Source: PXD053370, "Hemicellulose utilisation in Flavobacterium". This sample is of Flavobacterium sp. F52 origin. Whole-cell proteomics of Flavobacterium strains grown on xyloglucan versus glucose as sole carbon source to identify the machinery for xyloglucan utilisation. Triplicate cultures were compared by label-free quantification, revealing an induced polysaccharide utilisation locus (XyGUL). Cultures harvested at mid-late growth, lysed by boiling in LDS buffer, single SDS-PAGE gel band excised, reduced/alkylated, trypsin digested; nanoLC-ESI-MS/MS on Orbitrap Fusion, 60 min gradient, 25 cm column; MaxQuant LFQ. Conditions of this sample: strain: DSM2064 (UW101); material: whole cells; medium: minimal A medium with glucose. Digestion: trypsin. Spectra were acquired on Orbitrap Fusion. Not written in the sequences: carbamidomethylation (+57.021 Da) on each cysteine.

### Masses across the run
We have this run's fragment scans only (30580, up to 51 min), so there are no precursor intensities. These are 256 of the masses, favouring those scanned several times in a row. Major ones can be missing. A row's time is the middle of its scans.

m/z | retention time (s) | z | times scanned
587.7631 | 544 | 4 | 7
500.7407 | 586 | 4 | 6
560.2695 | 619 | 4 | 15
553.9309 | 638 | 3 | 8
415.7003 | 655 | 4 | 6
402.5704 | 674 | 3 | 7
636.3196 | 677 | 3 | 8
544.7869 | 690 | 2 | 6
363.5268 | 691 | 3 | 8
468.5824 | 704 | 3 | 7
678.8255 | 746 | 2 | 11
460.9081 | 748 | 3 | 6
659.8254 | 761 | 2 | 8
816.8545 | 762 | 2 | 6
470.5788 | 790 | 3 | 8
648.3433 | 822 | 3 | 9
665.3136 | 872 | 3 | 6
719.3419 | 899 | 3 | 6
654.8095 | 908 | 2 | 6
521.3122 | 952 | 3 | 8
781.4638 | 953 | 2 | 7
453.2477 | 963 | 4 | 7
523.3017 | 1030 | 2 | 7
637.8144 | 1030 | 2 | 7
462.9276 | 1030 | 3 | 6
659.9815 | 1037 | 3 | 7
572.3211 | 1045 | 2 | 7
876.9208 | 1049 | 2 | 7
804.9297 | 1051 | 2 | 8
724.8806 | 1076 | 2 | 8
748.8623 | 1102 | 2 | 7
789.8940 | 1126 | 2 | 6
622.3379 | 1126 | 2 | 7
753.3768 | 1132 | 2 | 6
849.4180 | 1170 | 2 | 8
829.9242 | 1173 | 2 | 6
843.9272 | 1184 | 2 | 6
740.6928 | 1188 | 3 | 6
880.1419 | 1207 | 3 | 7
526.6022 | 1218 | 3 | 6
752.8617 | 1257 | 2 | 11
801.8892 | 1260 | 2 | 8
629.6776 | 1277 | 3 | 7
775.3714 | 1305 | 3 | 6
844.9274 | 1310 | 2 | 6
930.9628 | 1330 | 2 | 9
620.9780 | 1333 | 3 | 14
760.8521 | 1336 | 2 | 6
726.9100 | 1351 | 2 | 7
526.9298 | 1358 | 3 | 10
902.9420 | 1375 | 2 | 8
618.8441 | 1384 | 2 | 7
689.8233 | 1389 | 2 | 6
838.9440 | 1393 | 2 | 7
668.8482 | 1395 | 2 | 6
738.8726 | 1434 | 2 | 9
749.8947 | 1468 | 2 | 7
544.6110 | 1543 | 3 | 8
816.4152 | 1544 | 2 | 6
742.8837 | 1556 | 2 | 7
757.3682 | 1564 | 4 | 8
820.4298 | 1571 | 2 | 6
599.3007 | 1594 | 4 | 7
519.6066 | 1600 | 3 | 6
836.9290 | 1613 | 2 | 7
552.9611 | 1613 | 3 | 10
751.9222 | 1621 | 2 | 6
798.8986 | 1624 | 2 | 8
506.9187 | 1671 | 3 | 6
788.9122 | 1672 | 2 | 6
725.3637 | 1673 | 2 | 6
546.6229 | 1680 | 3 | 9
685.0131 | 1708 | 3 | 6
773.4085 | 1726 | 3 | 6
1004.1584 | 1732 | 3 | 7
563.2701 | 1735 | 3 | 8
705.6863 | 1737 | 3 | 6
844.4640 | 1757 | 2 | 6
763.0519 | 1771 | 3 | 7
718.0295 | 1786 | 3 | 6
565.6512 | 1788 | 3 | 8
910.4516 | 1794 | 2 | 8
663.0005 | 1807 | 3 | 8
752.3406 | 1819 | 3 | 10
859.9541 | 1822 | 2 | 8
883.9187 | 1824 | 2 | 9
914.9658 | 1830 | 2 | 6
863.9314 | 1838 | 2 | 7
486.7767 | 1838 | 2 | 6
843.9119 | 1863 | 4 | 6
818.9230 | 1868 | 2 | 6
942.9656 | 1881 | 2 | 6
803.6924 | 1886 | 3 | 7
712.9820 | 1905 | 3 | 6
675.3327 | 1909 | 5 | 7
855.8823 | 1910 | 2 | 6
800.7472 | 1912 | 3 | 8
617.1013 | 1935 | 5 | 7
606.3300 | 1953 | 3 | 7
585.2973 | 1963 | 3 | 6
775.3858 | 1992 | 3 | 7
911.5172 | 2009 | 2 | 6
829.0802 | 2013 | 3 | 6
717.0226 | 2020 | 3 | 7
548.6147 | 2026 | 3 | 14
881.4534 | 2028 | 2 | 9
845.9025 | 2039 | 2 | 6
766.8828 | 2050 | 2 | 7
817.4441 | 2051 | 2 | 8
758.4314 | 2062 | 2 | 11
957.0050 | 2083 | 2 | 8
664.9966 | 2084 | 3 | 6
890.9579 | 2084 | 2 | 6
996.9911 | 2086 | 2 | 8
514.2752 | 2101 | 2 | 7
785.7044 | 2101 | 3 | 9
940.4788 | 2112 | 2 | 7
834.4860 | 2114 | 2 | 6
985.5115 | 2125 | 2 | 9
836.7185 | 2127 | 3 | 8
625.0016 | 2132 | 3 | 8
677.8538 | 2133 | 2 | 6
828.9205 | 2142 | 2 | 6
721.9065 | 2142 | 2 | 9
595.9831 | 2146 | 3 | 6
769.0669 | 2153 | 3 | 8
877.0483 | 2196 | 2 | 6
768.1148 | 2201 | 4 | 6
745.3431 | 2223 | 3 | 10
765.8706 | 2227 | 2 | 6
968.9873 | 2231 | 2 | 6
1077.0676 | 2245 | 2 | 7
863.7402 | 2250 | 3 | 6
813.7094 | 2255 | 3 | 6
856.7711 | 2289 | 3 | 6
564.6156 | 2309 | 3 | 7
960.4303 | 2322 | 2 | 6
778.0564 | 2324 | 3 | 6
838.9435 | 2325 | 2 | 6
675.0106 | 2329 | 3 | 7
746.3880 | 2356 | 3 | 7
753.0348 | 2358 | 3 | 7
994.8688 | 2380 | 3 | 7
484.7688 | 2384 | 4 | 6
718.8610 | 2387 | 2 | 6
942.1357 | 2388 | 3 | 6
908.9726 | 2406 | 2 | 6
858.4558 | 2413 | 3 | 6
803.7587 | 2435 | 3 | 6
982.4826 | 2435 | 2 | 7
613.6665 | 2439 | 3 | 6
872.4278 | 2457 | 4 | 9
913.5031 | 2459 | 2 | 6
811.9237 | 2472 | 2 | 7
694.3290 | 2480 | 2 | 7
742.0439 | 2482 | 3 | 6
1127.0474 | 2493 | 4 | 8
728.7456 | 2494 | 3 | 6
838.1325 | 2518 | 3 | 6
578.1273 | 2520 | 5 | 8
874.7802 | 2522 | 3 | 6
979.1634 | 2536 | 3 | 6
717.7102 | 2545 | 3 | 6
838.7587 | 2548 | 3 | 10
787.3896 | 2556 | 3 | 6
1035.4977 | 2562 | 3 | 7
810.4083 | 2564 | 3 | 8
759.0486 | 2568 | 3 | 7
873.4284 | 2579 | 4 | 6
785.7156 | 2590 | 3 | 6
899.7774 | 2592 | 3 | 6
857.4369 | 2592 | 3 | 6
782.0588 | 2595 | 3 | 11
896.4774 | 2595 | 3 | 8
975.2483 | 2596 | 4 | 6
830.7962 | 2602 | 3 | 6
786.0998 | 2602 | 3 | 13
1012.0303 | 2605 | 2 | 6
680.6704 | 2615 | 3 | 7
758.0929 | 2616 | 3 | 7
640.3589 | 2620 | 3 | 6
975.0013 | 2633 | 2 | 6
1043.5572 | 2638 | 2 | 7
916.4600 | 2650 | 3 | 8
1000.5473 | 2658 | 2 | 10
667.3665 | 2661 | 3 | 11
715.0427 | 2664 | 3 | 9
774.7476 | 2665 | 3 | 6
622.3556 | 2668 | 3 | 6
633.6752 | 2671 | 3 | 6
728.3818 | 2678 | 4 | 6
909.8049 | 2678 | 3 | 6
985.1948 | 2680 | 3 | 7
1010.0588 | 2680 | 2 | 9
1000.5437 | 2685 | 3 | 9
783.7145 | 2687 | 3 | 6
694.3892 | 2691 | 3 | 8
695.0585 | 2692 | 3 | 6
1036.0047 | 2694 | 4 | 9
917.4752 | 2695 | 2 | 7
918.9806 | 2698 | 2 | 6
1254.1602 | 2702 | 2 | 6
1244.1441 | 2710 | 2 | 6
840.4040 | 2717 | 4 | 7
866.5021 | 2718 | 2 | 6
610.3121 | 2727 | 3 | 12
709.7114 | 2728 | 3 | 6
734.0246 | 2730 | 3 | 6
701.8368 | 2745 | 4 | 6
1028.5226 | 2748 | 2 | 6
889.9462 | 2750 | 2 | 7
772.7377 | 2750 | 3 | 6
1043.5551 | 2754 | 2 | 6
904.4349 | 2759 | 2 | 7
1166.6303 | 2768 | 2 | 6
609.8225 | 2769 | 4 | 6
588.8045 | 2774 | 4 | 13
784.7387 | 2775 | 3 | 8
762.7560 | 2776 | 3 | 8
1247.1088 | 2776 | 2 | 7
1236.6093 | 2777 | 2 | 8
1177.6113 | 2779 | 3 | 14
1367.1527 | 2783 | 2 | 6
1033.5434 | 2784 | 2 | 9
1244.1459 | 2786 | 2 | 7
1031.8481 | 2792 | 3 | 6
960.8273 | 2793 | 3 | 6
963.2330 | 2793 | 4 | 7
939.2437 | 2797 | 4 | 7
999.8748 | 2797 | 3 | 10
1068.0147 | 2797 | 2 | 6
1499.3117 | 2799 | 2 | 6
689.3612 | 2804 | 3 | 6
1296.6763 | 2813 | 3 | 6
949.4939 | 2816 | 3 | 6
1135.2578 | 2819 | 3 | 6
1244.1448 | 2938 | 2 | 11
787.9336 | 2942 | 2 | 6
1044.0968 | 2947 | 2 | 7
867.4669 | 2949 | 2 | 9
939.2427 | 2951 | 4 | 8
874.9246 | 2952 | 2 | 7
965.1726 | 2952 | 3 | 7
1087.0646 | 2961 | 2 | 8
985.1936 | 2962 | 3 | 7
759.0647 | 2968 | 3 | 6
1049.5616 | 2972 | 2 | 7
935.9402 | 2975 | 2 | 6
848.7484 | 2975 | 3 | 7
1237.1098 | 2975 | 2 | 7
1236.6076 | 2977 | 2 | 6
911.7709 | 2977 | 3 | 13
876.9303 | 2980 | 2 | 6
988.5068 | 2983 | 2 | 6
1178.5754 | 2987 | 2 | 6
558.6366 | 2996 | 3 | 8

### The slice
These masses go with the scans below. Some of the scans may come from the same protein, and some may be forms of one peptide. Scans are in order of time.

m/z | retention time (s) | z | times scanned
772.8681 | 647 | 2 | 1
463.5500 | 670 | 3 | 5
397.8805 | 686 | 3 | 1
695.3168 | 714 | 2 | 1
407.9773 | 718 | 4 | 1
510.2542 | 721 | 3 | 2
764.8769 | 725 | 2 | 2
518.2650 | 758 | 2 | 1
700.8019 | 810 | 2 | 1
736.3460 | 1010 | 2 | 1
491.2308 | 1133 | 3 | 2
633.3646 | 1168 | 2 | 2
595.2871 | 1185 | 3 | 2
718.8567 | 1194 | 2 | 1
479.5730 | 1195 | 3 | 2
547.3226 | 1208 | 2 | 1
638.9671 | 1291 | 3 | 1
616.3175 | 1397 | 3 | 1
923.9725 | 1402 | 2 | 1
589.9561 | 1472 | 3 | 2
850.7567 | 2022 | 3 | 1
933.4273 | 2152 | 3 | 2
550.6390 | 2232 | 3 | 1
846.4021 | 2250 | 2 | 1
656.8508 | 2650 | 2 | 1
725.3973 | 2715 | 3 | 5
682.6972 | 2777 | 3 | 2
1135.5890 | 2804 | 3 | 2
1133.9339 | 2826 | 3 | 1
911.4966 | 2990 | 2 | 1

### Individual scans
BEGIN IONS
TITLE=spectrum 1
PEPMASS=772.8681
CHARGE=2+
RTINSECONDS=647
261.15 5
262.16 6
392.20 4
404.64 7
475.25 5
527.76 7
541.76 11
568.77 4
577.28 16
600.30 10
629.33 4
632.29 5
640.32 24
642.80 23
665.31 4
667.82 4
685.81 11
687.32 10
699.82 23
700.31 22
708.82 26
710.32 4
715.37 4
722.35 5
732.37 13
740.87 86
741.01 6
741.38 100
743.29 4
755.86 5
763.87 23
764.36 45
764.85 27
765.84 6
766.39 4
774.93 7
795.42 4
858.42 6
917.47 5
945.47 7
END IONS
Annotation: 261.15 is y2 | 392.20 is y3 | 600.30 is y5 | 687.32 is y6 | 858.42 is b8 | 945.47 is b9 | 541.76 is b10++ | 577.28 is b11++ | 642.80 is b12++ | 699.82 is b13++ | 685.81 is y13-H2O++ | 568.77 is b11-NH3++ | 917.47 is a9 | 740.87 is precursor-CH4SO++ | 763.87 is precursor-H2O++ | 764.36 is precursor-NH3++ | 741.38 is precursor-CH4SO++ isotope
What it could be:
1) RAM[Oxidation]VGNNVSHAMNK | strong

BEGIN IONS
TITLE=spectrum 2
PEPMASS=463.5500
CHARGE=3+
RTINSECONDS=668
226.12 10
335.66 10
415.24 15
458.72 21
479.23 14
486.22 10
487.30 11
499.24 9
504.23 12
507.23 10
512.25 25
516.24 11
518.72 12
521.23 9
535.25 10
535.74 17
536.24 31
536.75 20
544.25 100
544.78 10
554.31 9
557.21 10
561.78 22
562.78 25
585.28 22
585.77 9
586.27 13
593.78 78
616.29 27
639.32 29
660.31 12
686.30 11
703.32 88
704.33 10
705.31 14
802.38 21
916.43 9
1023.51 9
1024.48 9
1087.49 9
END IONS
Annotation: 479.23 is y4 | 616.29 is y5 | 703.32 is y6 | 802.38 is y7 | 916.43 is y8 | 458.72 is y8++ | 1087.49 is y10 | 544.25 is y10++ | 593.78 is y11++ | 639.32 is y6-CH4SO | 507.23 is y9-NH3++ | 512.25 is y10-CH4SO++ | 535.25 is y10-H2O++ | 535.74 is y10-NH3++ | 561.78 is y11-CH4SO++ | 585.28 is y11-NH3++
What it could be:
1) AMVGNNVSHAM[Oxidation]NK | very strong

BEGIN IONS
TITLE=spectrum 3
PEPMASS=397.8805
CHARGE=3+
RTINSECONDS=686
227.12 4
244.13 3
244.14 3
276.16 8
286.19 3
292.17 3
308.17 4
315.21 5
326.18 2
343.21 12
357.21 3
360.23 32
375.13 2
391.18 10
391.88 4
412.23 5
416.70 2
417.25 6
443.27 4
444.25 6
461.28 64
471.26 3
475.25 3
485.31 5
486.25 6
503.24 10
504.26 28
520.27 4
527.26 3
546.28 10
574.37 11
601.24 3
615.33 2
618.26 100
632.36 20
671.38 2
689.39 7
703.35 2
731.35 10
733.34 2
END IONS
Annotation: 360.23 is y3 | 461.28 is y4 | 574.37 is y5 | 689.39 is y6 | 244.14 is b2 | 343.21 is b3 | 503.24 is b4 | 618.26 is b5 | 731.35 is b6 | 416.70 is b7++ | 286.19 is y2-NH3 | 443.27 is y4-H2O | 444.25 is y4-NH3 | 671.38 is y6-H2O | 227.12 is b2-NH3 | 326.18 is b3-NH3 | 601.24 is b5-NH3 | 315.21 is a3 | 703.35 is a6 | 391.88 is precursor-H2O+++ | 375.13 is int. VCD
What it could be:
1) SRVCDLTGKR | very strong

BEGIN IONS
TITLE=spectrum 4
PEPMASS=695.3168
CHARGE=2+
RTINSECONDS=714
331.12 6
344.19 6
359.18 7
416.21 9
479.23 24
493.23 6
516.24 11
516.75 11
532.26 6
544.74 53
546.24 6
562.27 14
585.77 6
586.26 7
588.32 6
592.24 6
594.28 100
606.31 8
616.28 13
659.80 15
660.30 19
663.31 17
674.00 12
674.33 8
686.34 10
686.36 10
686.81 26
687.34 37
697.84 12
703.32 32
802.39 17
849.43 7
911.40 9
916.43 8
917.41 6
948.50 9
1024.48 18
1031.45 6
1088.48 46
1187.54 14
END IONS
Relative to scan 2, this peptide measures about 0.99 Da heavier. Recurring here: that scan's y4, y5, y6 and y7. Shifted by that mass, divided by the ion's charge: that scan's y8 to 917.41, y10 to 1088.48, y10++ to 544.74, y11++ to 594.28.
Annotation: 479.23 is y4 | 616.28 is y5 | 703.32 is y6 | 802.39 is y7 | 917.41 is y8 | 1031.45 is y9 | 516.24 is y9++ | 1088.48 is y10 | 544.74 is y10++ | 1187.54 is y11 | 594.28 is y11++ | 659.80 is y12++ | 359.18 is b4 | 911.40 is b9 | 344.19 is y3-CH4SO | 1024.48 is y10-CH4SO | 562.27 is y11-CH4SO++ | 585.77 is y11-NH3++ | 663.31 is precursor-CH4SO++ | 686.81 is precursor-NH3++ | 660.30 is y12++ isotope
What it could be:
1) AMVGNN[Deamidated]VSHAM[Oxidation]NK | moderate
2) AMVGN[Deamidated]NVSHAM[Oxidation]NK | very weak

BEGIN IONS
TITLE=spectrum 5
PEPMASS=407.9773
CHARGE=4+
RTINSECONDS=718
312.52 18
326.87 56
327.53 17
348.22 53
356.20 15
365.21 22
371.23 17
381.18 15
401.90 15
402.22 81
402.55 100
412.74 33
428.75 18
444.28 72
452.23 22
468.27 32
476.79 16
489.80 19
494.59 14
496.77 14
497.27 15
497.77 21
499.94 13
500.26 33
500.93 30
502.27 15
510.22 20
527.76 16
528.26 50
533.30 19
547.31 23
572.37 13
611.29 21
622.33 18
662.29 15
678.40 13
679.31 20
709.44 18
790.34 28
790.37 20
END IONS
Annotation: 444.28 is y4 | 572.37 is y5 | 709.44 is y6 | 533.30 is y9++ | 679.31 is b6 | 662.29 is b6-NH3
What it could be:
1) IQNAHDLQHKPSIK | strong

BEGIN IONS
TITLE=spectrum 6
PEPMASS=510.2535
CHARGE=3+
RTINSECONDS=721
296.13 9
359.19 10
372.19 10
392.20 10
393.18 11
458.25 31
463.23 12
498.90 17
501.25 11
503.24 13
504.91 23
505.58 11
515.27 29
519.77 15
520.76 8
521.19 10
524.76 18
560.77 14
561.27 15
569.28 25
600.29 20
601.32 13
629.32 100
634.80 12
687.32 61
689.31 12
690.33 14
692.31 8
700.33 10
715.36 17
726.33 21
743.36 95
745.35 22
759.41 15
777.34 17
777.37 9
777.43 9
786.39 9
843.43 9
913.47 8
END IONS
Compared with scan 1, this peptide measures about 15.98 Da lighter. Recurring here: scan 1's y3, y5 and y6. Shifted by that mass, divided by the ion's charge: that scan's b11++ to 569.28, b12++ to 634.80.
Annotation: 392.20 is y3 | 463.23 is y4 | 600.29 is y5 | 687.32 is y6 | 786.39 is y7 | 359.19 is b3 | 458.25 is b4 | 515.27 is b5 | 629.32 is b6 | 743.36 is b7 | 372.19 is b7++ | 569.28 is b11++ | 634.80 is b12++ | 726.33 is b7-NH3 | 524.76 is b10-H2O++ | 560.77 is b11-NH3++ | 601.32 is a6 | 715.36 is a7 | 561.27 is b11-NH3++ isotope
What it could be:
1) RAMVGNNVSHAMNK | very strong

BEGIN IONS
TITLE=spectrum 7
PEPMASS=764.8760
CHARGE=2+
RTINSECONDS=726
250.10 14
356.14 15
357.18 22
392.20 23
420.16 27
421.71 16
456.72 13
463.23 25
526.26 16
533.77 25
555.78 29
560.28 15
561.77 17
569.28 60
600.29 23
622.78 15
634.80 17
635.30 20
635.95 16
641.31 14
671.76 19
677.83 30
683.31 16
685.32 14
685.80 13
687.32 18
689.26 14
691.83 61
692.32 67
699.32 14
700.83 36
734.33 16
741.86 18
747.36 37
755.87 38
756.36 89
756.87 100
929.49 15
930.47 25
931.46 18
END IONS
The same neutral mass as scan 6, in a different charge state and at about the same time. The peaks in common include scan 6's b11++, b12++, y3, y4, y5 and y6.
Annotation: 392.20 is y3 | 463.23 is y4 | 600.29 is y5 | 687.32 is y6 | 421.71 is b8++ | 533.77 is b10++ | 569.28 is b11++ | 634.80 is b12++ | 691.83 is b13++ | 677.83 is y13-H2O++ | 456.72 is b9-NH3++ | 560.28 is b11-H2O++ | 683.31 is b13-NH3++ | 755.87 is precursor-H2O++ | 756.36 is precursor-NH3++ | 635.30 is b12++ isotope | 692.32 is b13++ isotope
What it could be:
1) RAMVGNNVSHAMNK | strong

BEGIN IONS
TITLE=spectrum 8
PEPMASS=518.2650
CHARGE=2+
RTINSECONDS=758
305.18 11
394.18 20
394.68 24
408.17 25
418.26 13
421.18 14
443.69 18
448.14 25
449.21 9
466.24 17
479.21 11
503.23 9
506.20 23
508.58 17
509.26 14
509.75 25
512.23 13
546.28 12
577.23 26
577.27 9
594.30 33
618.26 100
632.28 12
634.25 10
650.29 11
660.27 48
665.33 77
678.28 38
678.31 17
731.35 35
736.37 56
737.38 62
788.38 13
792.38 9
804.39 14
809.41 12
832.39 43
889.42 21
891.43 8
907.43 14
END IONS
Compared with scan 3, this peptide measures about 156.10 Da lighter. Shared peaks include scan 3's b4, b5 and b6. Shifted by that mass: that scan's y4 to 305.18 (y3 here), y5 to 418.26 (y4 here).
Annotation: 305.18 is y3 | 418.26 is y4 | 792.38 is y7 | 503.23 is b4 | 618.26 is b5 | 731.35 is b6 | 832.39 is b7 | 889.42 is b8 | 804.39 is a7 | 509.26 is precursor-H2O++ | 509.75 is precursor-NH3++
What it could be:
1) SRVCDLTGK | very strong

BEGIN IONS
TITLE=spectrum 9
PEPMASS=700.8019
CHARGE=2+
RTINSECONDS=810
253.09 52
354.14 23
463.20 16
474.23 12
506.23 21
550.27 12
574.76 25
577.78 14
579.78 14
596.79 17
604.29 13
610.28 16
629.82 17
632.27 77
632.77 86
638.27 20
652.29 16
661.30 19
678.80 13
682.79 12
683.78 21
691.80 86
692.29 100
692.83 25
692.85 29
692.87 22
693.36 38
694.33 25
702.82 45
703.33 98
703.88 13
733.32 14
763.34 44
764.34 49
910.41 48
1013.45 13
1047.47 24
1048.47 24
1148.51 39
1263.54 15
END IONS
Annotation: 506.23 is y4 | 763.34 is y6 | 910.41 is y7 | 1047.47 is y8 | 1148.51 is y9 | 574.76 is y9++ | 1263.54 is y10 | 632.27 is y10++ | 253.09 is b2 | 354.14 is b3 | 638.27 is b5 | 610.28 is a5 | 691.80 is precursor-H2O++ | 692.29 is precursor-NH3++ | 632.77 is y10++ isotope | 1048.47 is y8 isotope
What it could be:
1) HDTHFQEEMAR | very strong

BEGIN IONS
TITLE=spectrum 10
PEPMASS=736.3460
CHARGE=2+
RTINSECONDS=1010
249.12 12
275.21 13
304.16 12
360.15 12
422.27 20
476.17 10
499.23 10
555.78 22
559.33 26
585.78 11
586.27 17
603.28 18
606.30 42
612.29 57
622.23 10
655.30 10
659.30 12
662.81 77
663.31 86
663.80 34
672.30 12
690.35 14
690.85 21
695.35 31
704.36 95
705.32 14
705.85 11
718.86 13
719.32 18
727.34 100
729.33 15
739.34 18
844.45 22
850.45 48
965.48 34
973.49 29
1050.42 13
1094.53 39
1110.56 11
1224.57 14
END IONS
Annotation: 275.21 is y2 | 422.27 is y3 | 559.33 is y4 | 850.45 is y7 | 965.48 is y8 | 1094.53 is y9 | 612.29 is y10++ | 662.81 is y11++ | 249.12 is b2 | 622.23 is b5 | 1050.42 is b9 | 603.28 is y10-H2O++ | 360.15 is b3-H2O | 727.34 is precursor-H2O++ | 663.31 is y11++ isotope
What it could be:
1) FTEEDGSFHFKK | very strong

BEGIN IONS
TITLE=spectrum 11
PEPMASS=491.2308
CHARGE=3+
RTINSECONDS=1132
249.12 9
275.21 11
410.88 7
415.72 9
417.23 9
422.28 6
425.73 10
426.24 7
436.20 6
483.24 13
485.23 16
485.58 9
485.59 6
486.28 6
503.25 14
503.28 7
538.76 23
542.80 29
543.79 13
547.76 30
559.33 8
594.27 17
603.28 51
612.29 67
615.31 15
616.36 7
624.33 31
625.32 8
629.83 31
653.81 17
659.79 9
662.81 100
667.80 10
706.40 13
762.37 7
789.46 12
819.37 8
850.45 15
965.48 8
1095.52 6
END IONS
Same neutral mass as scan 10, in a different charge state, but 2 min later. Recurring here: that scan's b2, y2, y3, y4, y7, y8, y10++ and y11++.
Annotation: 275.21 is y2 | 422.28 is y3 | 559.33 is y4 | 706.40 is y5 | 850.45 is y7 | 425.73 is y7++ | 965.48 is y8 | 483.24 is y8++ | 547.76 is y9++ | 612.29 is y10++ | 662.81 is y11++ | 249.12 is b2 | 538.76 is y9-H2O++ | 603.28 is y10-H2O++ | 653.81 is y11-H2O++
What it could be:
1) FTEEDGSFHFKK | very strong

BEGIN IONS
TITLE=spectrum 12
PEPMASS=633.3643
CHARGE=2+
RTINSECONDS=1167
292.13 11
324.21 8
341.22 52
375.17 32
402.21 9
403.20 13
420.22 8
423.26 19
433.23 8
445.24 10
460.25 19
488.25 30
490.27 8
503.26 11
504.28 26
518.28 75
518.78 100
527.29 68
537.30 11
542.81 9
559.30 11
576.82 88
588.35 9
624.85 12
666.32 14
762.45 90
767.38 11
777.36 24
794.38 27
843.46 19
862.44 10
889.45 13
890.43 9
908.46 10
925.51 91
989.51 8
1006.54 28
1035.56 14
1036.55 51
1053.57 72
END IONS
Annotation: 423.26 is y3 | 537.30 is y4 | 762.45 is y6 | 925.51 is y7 | 1053.57 is y8 | 527.29 is y8++ | 576.82 is y9++ | 341.22 is b3 | 504.28 is b4 | 843.46 is b7 | 1006.54 is b8 | 1036.55 is y8-NH3 | 518.78 is y8-NH3++ | 989.51 is b8-NH3 | 624.85 is precursor-NH3++ | 420.22 is int. QYK | 488.25 is int. PNYI | 503.26 is int. YKPN
What it could be:
1) LVQYKPNYIK | very strong

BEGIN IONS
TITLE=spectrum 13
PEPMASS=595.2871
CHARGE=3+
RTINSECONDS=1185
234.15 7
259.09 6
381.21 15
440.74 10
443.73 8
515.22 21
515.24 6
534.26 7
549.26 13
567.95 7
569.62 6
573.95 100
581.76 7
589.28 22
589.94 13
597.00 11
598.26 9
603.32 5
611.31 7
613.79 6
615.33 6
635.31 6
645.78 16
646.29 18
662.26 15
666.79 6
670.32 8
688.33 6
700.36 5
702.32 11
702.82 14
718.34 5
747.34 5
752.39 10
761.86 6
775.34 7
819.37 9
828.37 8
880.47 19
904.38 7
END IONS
Annotation: 234.15 is y2 | 381.21 is y3 | 752.39 is y6 | 880.47 is y7 | 440.74 is y7++ | 515.22 is b4 | 662.26 is b5 | 775.34 is b6 | 904.38 is b7 | 645.78 is b10++ | 702.32 is b11++ | 819.37 is b13++ | 598.26 is b5-CH4SO | 747.34 is a6 | 573.95 is precursor-CH4SO+++ | 589.28 is precursor-H2O+++ | 646.29 is b10++ isotope | 702.82 is b11++ isotope
What it could be:
1) RENDM[Oxidation]LEKEEIFSK | very strong

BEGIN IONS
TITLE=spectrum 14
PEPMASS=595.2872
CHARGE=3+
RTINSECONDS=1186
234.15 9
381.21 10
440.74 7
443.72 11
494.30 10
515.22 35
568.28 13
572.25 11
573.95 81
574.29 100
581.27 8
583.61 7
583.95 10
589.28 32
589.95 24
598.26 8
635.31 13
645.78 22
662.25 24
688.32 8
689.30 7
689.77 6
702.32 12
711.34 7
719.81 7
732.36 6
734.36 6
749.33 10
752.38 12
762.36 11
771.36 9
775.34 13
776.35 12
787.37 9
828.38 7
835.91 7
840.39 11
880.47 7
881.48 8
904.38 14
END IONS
Same precursor as scan 13 and at about the same time. Shared peaks include scan 13's b7, b10++, b11++, y2, y3, y6, y7 and y7++.
Annotation: 234.15 is y2 | 381.21 is y3 | 494.30 is y4 | 752.38 is y6 | 880.47 is y7 | 440.74 is y7++ | 635.31 is y10++ | 515.22 is b4 | 662.25 is b5 | 775.34 is b6 | 904.38 is b7 | 581.27 is b9++ | 645.78 is b10++ | 702.32 is b11++ | 734.36 is y6-H2O | 598.26 is b5-CH4SO | 711.34 is b6-CH4SO | 840.39 is b7-CH4SO | 572.25 is b9-H2O++ | 573.95 is precursor-CH4SO+++ | 589.28 is precursor-H2O+++ | 574.29 is precursor-CH4SO+++ isotope | 881.48 is y7 isotope
What it could be:
1) RENDM[Oxidation]LEKEEIFSK | very strong

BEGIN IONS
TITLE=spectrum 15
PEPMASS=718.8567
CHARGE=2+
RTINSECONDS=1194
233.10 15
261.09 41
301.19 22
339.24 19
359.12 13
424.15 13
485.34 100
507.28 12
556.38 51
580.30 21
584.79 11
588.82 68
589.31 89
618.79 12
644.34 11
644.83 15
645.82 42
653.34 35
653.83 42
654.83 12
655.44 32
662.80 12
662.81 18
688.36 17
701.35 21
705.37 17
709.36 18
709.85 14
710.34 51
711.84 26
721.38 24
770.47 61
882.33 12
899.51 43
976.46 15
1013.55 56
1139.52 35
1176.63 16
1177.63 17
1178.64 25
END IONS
Annotation: 485.34 is y4 | 556.38 is y5 | 655.44 is y6 | 770.47 is y7 | 899.51 is y8 | 1013.55 is y9 | 507.28 is y9++ | 1176.63 is y10 | 588.82 is y10++ | 653.34 is y11++ | 261.09 is b2 | 424.15 is b3 | 580.30 is y10-NH3++ | 644.34 is y11-H2O++ | 644.83 is y11-NH3++ | 233.10 is a2 | 709.85 is precursor-H2O++ | 710.34 is precursor-NH3++ | 339.24 is int. PLK | 359.12 is int. NED | 589.31 is y10++ isotope | 653.83 is y11++ isotope | 1177.63 is y10 isotope
What it could be:
1) MEYNEDVAPLKK | very strong

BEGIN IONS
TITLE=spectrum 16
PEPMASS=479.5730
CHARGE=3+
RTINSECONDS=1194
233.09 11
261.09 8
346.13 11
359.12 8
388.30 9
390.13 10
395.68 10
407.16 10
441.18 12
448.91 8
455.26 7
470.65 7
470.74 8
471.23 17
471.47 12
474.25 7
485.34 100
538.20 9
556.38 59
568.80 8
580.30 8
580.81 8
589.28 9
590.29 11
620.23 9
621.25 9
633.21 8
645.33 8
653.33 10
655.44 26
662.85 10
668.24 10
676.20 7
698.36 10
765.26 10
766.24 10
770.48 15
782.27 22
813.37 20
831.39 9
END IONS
Same neutral mass as scan 15, at another charge and at about the same time. The peaks in common include scan 15's b2, y4, y5, y6, y7 and y11++.
Annotation: 388.30 is y3 | 485.34 is y4 | 556.38 is y5 | 655.44 is y6 | 770.48 is y7 | 653.33 is y11++ | 261.09 is b2 | 538.20 is b4 | 782.27 is b6 | 580.30 is y10-NH3++ | 233.09 is a2 | 359.12 is int. NED | 407.16 is int. EYN | 580.81 is y10-NH3++ isotope
What it could be:
1) MEYNEDVAPLKK | very strong

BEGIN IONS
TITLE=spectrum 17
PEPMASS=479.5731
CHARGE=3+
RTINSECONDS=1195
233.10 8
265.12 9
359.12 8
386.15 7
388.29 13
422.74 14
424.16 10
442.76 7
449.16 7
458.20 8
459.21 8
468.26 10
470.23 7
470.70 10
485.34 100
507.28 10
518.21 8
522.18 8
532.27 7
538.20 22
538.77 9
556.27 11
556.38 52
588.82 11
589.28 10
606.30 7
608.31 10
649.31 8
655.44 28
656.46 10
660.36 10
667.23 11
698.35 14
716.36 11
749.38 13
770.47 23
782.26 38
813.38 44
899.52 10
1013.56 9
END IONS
Same precursor as scan 16 and at about the same time. Recurring here: scan 16's b4, b6, y3, y4, y5, y6 and y7.
Annotation: 388.29 is y3 | 485.34 is y4 | 556.38 is y5 | 655.44 is y6 | 770.47 is y7 | 899.52 is y8 | 1013.56 is y9 | 507.28 is y9++ | 588.82 is y10++ | 538.20 is b4 | 667.23 is b5 | 782.26 is b6 | 359.12 is int. NED | 522.18 is int. YNED
What it could be:
1) MEYNEDVAPLKK | very strong

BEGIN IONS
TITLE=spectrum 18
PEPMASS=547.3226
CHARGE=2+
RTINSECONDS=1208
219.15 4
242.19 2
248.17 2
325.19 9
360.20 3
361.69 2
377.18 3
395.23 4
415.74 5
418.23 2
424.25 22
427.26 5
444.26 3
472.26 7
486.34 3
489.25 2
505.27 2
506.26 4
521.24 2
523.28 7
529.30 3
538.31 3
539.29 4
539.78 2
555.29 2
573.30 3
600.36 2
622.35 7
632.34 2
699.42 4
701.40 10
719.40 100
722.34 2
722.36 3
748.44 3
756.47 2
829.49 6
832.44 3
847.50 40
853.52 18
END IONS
Annotation: 395.23 is y3 | 523.28 is y4 | 622.35 is y5 | 719.40 is y6 | 360.20 is y6++ | 847.50 is y7 | 424.25 is y7++ | 699.42 is b6 | 505.27 is y4-H2O | 506.26 is y4-NH3 | 701.40 is y6-H2O | 829.49 is y7-H2O | 415.74 is y7-NH3++ | 219.15 is a2 | 538.31 is precursor-H2O++ | 325.19 is int. PVQ | 377.18 is int. QFT | 472.26 is int. PVQF | 573.30 is int. PVQFT
What it could be:
1) FVKPVQFTK | very strong

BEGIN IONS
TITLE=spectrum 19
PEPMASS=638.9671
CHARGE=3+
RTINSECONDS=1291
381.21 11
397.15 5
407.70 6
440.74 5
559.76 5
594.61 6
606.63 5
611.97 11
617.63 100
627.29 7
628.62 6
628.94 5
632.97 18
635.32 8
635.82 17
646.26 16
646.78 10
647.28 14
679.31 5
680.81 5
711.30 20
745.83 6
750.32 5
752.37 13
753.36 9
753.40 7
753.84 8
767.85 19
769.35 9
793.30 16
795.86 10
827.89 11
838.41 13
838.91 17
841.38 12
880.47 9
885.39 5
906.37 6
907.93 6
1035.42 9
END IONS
Against scan 14, this peptide measures about 131.04 Da heavier. Recurring here: that scan's y3, y6, y7, y7++ and y10++. Shifted by that mass, divided by the ion's charge: scan 14's b4 to 646.26 (b5 here), b5 to 793.30 (b6 here), b6 to 906.37 (b7 here), b7 to 1035.42 (b8 here), b9++ to 646.78 (b10++ here).
Annotation: 381.21 is y3 | 752.37 is y6 | 880.47 is y7 | 440.74 is y7++ | 635.32 is y10++ | 646.26 is b5 | 793.30 is b6 | 397.15 is b6++ | 906.37 is b7 | 1035.42 is b8 | 646.78 is b10++ | 711.30 is b11++ | 767.85 is b12++ | 841.38 is b13++ | 617.63 is precursor-CH4SO+++ | 632.97 is precursor-H2O+++ | 647.28 is b10++ isotope
What it could be:
1) MRENDM[Oxidation]LEKEEIFSK | very strong

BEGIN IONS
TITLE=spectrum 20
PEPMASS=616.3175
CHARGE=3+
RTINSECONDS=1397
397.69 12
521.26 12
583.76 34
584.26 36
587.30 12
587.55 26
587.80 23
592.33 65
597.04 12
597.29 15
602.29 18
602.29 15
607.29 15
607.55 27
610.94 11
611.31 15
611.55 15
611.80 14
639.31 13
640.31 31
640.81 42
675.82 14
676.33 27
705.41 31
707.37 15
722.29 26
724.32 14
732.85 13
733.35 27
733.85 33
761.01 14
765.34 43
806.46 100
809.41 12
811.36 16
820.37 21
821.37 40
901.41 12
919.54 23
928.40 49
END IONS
Annotation: 592.33 is y5 | 705.41 is y6 | 806.46 is y7 | 919.54 is y8 | 765.34 is b7 | 928.40 is b8 | 584.26 is b6-H2O
What it could be:
1) ATKADDYYITITESKK | strong

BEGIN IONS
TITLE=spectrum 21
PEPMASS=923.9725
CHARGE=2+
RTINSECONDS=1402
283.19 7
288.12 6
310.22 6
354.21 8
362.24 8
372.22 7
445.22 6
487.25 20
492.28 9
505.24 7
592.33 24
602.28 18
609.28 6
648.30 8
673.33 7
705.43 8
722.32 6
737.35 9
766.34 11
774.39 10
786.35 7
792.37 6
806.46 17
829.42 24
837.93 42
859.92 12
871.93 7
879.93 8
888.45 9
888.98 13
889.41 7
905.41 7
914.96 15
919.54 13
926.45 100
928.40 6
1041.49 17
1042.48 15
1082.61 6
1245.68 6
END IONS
The same neutral mass as scan 20, at another charge and at about the same time. Shared peaks include that scan's b8, y5, y7 and y8.
Annotation: 362.24 is y3 | 592.33 is y5 | 806.46 is y7 | 919.54 is y8 | 1082.61 is y9 | 1245.68 is y10 | 837.93 is y14++ | 888.45 is y15++ | 372.22 is b4 | 487.25 is b5 | 602.28 is b6 | 928.40 is b8 | 1041.49 is b9 | 829.42 is y14-NH3++ | 879.93 is y15-NH3++ | 354.21 is b4-H2O | 914.96 is precursor-H2O++
What it could be:
1) ATKADDYYITITESKK | very strong

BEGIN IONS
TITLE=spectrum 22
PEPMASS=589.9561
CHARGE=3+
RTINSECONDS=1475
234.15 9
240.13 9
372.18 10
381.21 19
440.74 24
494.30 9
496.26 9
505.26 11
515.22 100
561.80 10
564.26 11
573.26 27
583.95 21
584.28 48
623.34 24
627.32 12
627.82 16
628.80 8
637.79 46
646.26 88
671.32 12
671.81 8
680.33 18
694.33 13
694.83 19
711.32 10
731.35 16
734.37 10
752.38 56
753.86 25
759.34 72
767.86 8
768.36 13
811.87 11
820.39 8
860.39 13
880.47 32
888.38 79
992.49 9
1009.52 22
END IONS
Relative to scan 13, the neutral mass is about 15.99 Da lighter. Shared peaks include that scan's b4, y2, y3, y6, y7 and y7++. Shifted by that mass, divided by the ion's charge: scan 13's b5 to 646.26, b6 to 759.34, b7 to 888.38, b10++ to 637.79, b11++ to 694.33.
Annotation: 234.15 is y2 | 381.21 is y3 | 494.30 is y4 | 623.34 is y5 | 752.38 is y6 | 880.47 is y7 | 440.74 is y7++ | 1009.52 is y8 | 505.26 is y8++ | 561.80 is y9++ | 627.32 is y10++ | 515.22 is b4 | 646.26 is b5 | 759.34 is b6 | 888.38 is b7 | 573.26 is b9++ | 637.79 is b10++ | 694.33 is b11++ | 767.86 is b12++ | 734.37 is y6-H2O | 992.49 is y8-NH3 | 496.26 is y8-H2O++ | 564.26 is b9-H2O++ | 731.35 is a6 | 860.39 is a7 | 583.95 is precursor-H2O+++ | 584.28 is precursor-NH3+++ | 372.18 is int. EEI | 627.82 is y10++ isotope | 694.83 is b11++ isotope | 768.36 is b12++ isotope
What it could be:
1) RENDMLEKEEIFSK | very strong

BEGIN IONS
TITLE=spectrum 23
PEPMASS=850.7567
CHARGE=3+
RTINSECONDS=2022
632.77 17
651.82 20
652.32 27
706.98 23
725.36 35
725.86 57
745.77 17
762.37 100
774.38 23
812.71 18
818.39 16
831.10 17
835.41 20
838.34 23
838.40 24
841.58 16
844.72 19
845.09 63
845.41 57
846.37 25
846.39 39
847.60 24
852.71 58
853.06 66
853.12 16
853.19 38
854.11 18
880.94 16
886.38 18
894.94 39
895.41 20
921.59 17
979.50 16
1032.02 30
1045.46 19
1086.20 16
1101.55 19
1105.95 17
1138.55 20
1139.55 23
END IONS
Annotation: 762.37 is y7 | 1101.55 is y10 | 651.82 is b12++ | 725.36 is b13++ | 838.40 is b15++ | 894.94 is b16++ | 1138.55 is b21++ | 845.09 is precursor-NH3+++ | 725.86 is b13++ isotope
What it could be:
1) VNYGVRPDGTKDFPELPAGFDQK | weak

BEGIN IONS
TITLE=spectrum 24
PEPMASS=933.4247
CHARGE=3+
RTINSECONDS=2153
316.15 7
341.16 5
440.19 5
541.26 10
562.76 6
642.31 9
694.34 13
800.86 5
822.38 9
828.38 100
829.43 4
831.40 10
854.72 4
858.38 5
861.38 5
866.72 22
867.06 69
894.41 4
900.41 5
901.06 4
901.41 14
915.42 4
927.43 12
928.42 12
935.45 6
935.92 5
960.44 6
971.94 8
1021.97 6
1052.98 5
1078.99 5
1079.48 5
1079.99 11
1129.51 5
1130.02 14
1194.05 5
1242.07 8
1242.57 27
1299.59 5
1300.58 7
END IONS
Annotation: 694.34 is y6 | 831.40 is y7 | 960.44 is y8 | 800.86 is y14++ | 858.38 is y15++ | 971.94 is y17++ | 1078.99 is y19++ | 1129.51 is y20++ | 1242.07 is y23++ | 828.38 is y23+++ | 1299.59 is y24++ | 866.72 is y24+++ | 900.41 is y25+++ | 316.15 is b3 | 541.26 is b6 | 642.31 is b7 | 1052.98 is b20++ | 927.43 is precursor-H2O+++
What it could be:
1) VTDPGATDVNLDGFSSVYEHPEYSAK | strong

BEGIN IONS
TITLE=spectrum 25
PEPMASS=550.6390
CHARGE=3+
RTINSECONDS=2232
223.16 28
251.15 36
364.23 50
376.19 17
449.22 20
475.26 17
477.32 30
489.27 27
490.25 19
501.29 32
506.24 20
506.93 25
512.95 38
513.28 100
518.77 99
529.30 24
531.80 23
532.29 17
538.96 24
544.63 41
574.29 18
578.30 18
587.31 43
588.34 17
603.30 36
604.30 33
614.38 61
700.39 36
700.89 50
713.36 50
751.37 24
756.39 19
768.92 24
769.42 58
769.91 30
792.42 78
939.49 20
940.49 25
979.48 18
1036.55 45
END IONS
Annotation: 376.19 is y3 | 489.27 is y4 | 588.34 is y5 | 792.42 is y7 | 939.49 is y8 | 1036.55 is y9 | 518.77 is y9++ | 587.31 is y10++ | 700.39 is y12++ | 768.92 is y13++ | 512.95 is y13+++ | 251.15 is b2 | 364.23 is b3 | 477.32 is b4 | 614.38 is b5 | 531.80 is b9++ | 578.30 is y10-H2O++ | 223.16 is a2 | 544.63 is precursor-H2O+++ | 449.22 is int. PFGF | 501.29 is int. HLIH | 700.89 is y12++ isotope
What it could be:
1) LHLIHPFGFVINDK | strong

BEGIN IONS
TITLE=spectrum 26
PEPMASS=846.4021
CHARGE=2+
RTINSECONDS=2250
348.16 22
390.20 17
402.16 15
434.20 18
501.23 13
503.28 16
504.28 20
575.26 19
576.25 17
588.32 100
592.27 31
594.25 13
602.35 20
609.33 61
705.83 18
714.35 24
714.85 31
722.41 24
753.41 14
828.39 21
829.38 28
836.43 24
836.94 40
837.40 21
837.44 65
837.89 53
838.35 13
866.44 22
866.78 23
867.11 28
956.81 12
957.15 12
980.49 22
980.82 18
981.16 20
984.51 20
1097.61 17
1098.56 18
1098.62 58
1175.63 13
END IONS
Annotation: 609.33 is y5 | 722.41 is y6 | 837.44 is y7 | 984.51 is y8 | 1098.56 is y9 | 714.35 is y12++ | 594.25 is b5 | 705.83 is y12-NH3++ | 348.16 is b3-H2O | 576.25 is b5-H2O | 838.35 is b7-NH3 | 837.40 is precursor-H2O++ | 837.89 is precursor-NH3++ | 714.85 is y12++ isotope
What it could be:
1) YTTNNNFDISALYR | strong
Another precursor seems to contribute: ANFTGTPDGLIVIENK (2+, m/z 844.94): 390.20 is y3 | 434.20 is b4 | 592.27 is b6 | 602.35 is y5 | 1097.61 is y10

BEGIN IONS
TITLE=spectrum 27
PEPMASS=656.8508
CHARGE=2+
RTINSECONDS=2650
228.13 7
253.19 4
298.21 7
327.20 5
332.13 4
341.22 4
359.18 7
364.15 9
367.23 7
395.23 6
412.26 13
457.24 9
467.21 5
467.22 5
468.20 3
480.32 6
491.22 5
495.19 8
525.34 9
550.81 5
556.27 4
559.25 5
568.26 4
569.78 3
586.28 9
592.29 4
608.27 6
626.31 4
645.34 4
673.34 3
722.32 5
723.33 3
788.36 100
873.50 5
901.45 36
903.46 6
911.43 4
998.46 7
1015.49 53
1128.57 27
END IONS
Annotation: 457.24 is y3 | 586.28 is y4 | 788.36 is y6 | 901.45 is y7 | 1015.49 is y8 | 1128.57 is y9 | 298.21 is b3 | 412.26 is b4 | 525.34 is b5 | 998.46 is y8-NH3 | 556.27 is y9-NH3++ | 228.13 is int. LN | 332.13 is int. MAE | 341.22 is int. LLN | 359.18 is int. NIM | 364.15 is int. AEY | 495.19 is int. MAEY
What it could be:
1) ALLNIMAEYFK | very strong

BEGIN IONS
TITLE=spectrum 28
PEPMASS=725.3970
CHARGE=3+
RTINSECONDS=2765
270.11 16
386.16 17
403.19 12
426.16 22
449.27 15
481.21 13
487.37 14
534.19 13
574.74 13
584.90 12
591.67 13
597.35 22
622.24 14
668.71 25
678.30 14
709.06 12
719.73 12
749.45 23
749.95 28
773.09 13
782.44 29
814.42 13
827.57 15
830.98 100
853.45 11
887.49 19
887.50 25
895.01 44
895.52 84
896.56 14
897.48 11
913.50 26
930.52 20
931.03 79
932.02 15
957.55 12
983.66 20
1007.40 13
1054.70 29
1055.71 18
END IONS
Annotation: 827.57 is y7 | 983.66 is y9 | 1054.70 is y10 | 749.45 is y15++ | 830.98 is y16++ | 895.01 is y17++ | 930.52 is y18++ | 386.16 is b5 | 1007.40 is b11 | 719.73 is precursor-NH3+++ | 749.95 is y15++ isotope | 895.52 is y17++ isotope
What it could be:
1) DGAAAQYGSDAIAGVINIVLKK | strong

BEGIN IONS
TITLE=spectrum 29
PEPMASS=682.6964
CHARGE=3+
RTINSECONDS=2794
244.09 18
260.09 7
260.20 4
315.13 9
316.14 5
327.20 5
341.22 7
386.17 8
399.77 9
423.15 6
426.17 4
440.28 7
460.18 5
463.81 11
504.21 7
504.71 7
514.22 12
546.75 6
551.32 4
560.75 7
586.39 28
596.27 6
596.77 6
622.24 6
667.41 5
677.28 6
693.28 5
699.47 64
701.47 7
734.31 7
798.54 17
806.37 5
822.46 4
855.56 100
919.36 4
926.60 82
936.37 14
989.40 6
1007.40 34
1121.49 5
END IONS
Against scan 28, this peptide measures about 128.10 Da lighter. The peaks in common include that scan's b5 and b11. Moved by the same mass: that scan's y7 to 699.47 (y6 here), y9 to 855.56 (y8 here), y10 to 926.60 (y9 here).
Annotation: 260.20 is y2 | 586.39 is y5 | 699.47 is y6 | 798.54 is y7 | 399.77 is y7++ | 855.56 is y8 | 926.60 is y9 | 463.81 is y9++ | 244.09 is b3 | 315.13 is b4 | 386.17 is b5 | 514.22 is b6 | 677.28 is b7 | 734.31 is b8 | 936.37 is b10 | 1007.40 is b11 | 822.46 is y16-NH3++ | 989.40 is b11-H2O | 260.09 is int. GSD | 341.22 is int. INI | 423.15 is int. YGSD | 440.28 is int. VINI
What it could be:
1) DGAAAQYGSDAIAGVINIVLK | very strong

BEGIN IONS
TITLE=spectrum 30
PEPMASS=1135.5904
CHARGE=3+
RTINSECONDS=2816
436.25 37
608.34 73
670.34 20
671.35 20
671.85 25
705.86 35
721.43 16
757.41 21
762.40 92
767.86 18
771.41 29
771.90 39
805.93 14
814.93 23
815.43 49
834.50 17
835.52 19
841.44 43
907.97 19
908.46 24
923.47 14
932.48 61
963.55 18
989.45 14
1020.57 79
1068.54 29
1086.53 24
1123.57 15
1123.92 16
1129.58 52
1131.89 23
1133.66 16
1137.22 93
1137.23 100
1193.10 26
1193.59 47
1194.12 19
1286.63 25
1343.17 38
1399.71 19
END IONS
Annotation: none
What it could be: unassigned
Some peaks fit a peptide that may have been co-isolated: VVGSDSDKIQQIASISANNDEVIGELIATAFAK (3+, m/z 1135.25): 436.25 is y4 | 608.34 is y6 | 721.43 is y7 | 834.50 is y8 | 963.55 is y9 | 1020.57 is y10 | 1133.66 is y11

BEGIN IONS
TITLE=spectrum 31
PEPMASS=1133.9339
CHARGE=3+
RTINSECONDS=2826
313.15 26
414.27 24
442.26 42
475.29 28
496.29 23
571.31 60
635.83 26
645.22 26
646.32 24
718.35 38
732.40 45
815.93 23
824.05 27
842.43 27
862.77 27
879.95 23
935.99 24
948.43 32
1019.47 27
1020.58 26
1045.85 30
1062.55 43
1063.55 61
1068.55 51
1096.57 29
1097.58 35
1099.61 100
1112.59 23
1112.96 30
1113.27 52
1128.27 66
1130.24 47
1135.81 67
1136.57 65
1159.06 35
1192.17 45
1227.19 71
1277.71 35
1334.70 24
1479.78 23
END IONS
Annotation: 732.40 is y14++ | 1479.78 is y28++ | 1062.55 is y30+++ | 442.26 is b4 | 571.31 is b5 | 718.35 is b6 | 948.43 is b8 | 1019.47 is b9 | 414.27 is a4 | 1112.59 is precursor-CH4SO+++ | 1128.27 is precursor-NH3+++
What it could be:
1) ITNLEM[Oxidation]ETAAIYGLSSLLGHNALSLNAIIANR | weak

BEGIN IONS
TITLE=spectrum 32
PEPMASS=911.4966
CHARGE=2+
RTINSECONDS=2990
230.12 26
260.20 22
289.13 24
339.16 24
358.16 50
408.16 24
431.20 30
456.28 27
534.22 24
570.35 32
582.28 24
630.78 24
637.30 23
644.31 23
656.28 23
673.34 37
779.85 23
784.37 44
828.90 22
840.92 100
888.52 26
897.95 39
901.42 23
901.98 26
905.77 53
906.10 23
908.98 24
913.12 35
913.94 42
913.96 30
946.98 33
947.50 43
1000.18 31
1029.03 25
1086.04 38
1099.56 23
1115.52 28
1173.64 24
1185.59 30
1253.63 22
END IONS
Annotation: 1253.63 is y12 | 456.28 is b4
What it could be:
1) KLDVLSGLNVAFGGEFR | weak

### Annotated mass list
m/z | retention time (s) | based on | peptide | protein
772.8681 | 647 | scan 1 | RAM[Oxidation]VGNNVSHAMNK | rpmB
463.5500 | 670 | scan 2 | AMVGNNVSHAM[Oxidation]NK | rpmB
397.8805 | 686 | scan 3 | SRVCDLTGKR | rpmB
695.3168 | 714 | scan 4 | AMVGNN[Deamidated]VSHAM[Oxidation]NK (site uncertain) | rpmB
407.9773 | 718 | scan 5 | IQNAHDLQHKPSIK | Cytochrome C oxidase Cbb3 (A0ABY0LHQ3)
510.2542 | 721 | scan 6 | RAMVGNNVSHAMNK | rpmB
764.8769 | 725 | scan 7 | RAMVGNNVSHAMNK | rpmB
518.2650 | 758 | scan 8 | SRVCDLTGK | rpmB
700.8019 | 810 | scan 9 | HDTHFQEEMAR | Cytochrome C oxidase Cbb3 (A0ABY0LHQ3)
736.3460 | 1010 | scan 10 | FTEEDGSFHFKK | DNA-binding protein (A0AAC9CWY9)
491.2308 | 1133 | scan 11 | FTEEDGSFHFKK | DNA-binding protein (A0AAC9CWY9)
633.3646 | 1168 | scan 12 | LVQYKPNYIK | -
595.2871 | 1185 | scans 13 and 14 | RENDM[Oxidation]LEKEEIFSK | DNA-binding protein (A0AAC9CWY9)
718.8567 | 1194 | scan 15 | MEYNEDVAPLKK | -
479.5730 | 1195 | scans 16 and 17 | MEYNEDVAPLKK | -
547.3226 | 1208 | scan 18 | FVKPVQFTK | -
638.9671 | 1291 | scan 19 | MRENDM[Oxidation]LEKEEIFSK | DNA-binding protein (A0AAC9CWY9)
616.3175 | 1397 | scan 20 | ATKADDYYITITESKK | DNA-binding protein (A0AAC9CWY9)
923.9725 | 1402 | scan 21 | ATKADDYYITITESKK | DNA-binding protein (A0AAC9CWY9)
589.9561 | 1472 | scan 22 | RENDMLEKEEIFSK | DNA-binding protein (A0AAC9CWY9)
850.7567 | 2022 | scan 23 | VNYGVRPDGTKDFPELPAGFDQK (uncertain) | -
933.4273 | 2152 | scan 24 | VTDPGATDVNLDGFSSVYEHPEYSAK | TonB-dependent receptor, plug (A0A444W353)
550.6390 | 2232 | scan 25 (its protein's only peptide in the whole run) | LHLIHPFGFVINDK | trmL (rests on one peptide)
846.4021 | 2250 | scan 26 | YTTNNNFDISALYR | -
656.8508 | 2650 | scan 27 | ALLNIMAEYFK | -
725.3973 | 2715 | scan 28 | DGAAAQYGSDAIAGVINIVLKK | TonB-dependent receptor, plug (A0A444W353)
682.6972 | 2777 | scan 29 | DGAAAQYGSDAIAGVINIVLK | TonB-dependent receptor, plug (A0A444W353)
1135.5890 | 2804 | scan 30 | unknown | -
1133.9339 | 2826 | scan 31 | ITNLEM[Oxidation]ETAAIYGLSSLLGHNALSLNAIIANR (uncertain) | -
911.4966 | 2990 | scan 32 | KLDVLSGLNVAFGGEFR (uncertain) | TonB-dependent receptor, plug (A0A444W353), if the peptide is right

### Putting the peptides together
- Scans 1, 2, 3, 4, 6, 7 and 8: 4 peptides of Large ribosomal subunit protein bL28 (rpmB, A0A1G5I0L9, Flavobacterium anhuiense). These scans cover residues 2-24 of its 78 residues.
- Scans 5 and 9: 2 peptides of Cytochrome C oxidase Cbb3 (SAMN02927916_1394, A0ABY0LHQ3, Flavobacterium anhuiense). These scans cover residues 45-69 of its 149 residues.
- Scans 10, 11, 13, 14, 19, 20, 21 and 22: 4 peptides of DNA-binding protein (BB050_00445, A0AAC9CWY9, Flavobacterium anhuiense). These scans cover residues 6-20 and 35-62 of its 127 residues.
- Scans 24, 28 and 29: 3 peptides of TonB-dependent receptor, plug (NU08_1087, A0A444W353, Flavobacterium anhuiense). These scans cover residues 157-178 and 839-864 of its 948 residues. Scan 32 may belong here too.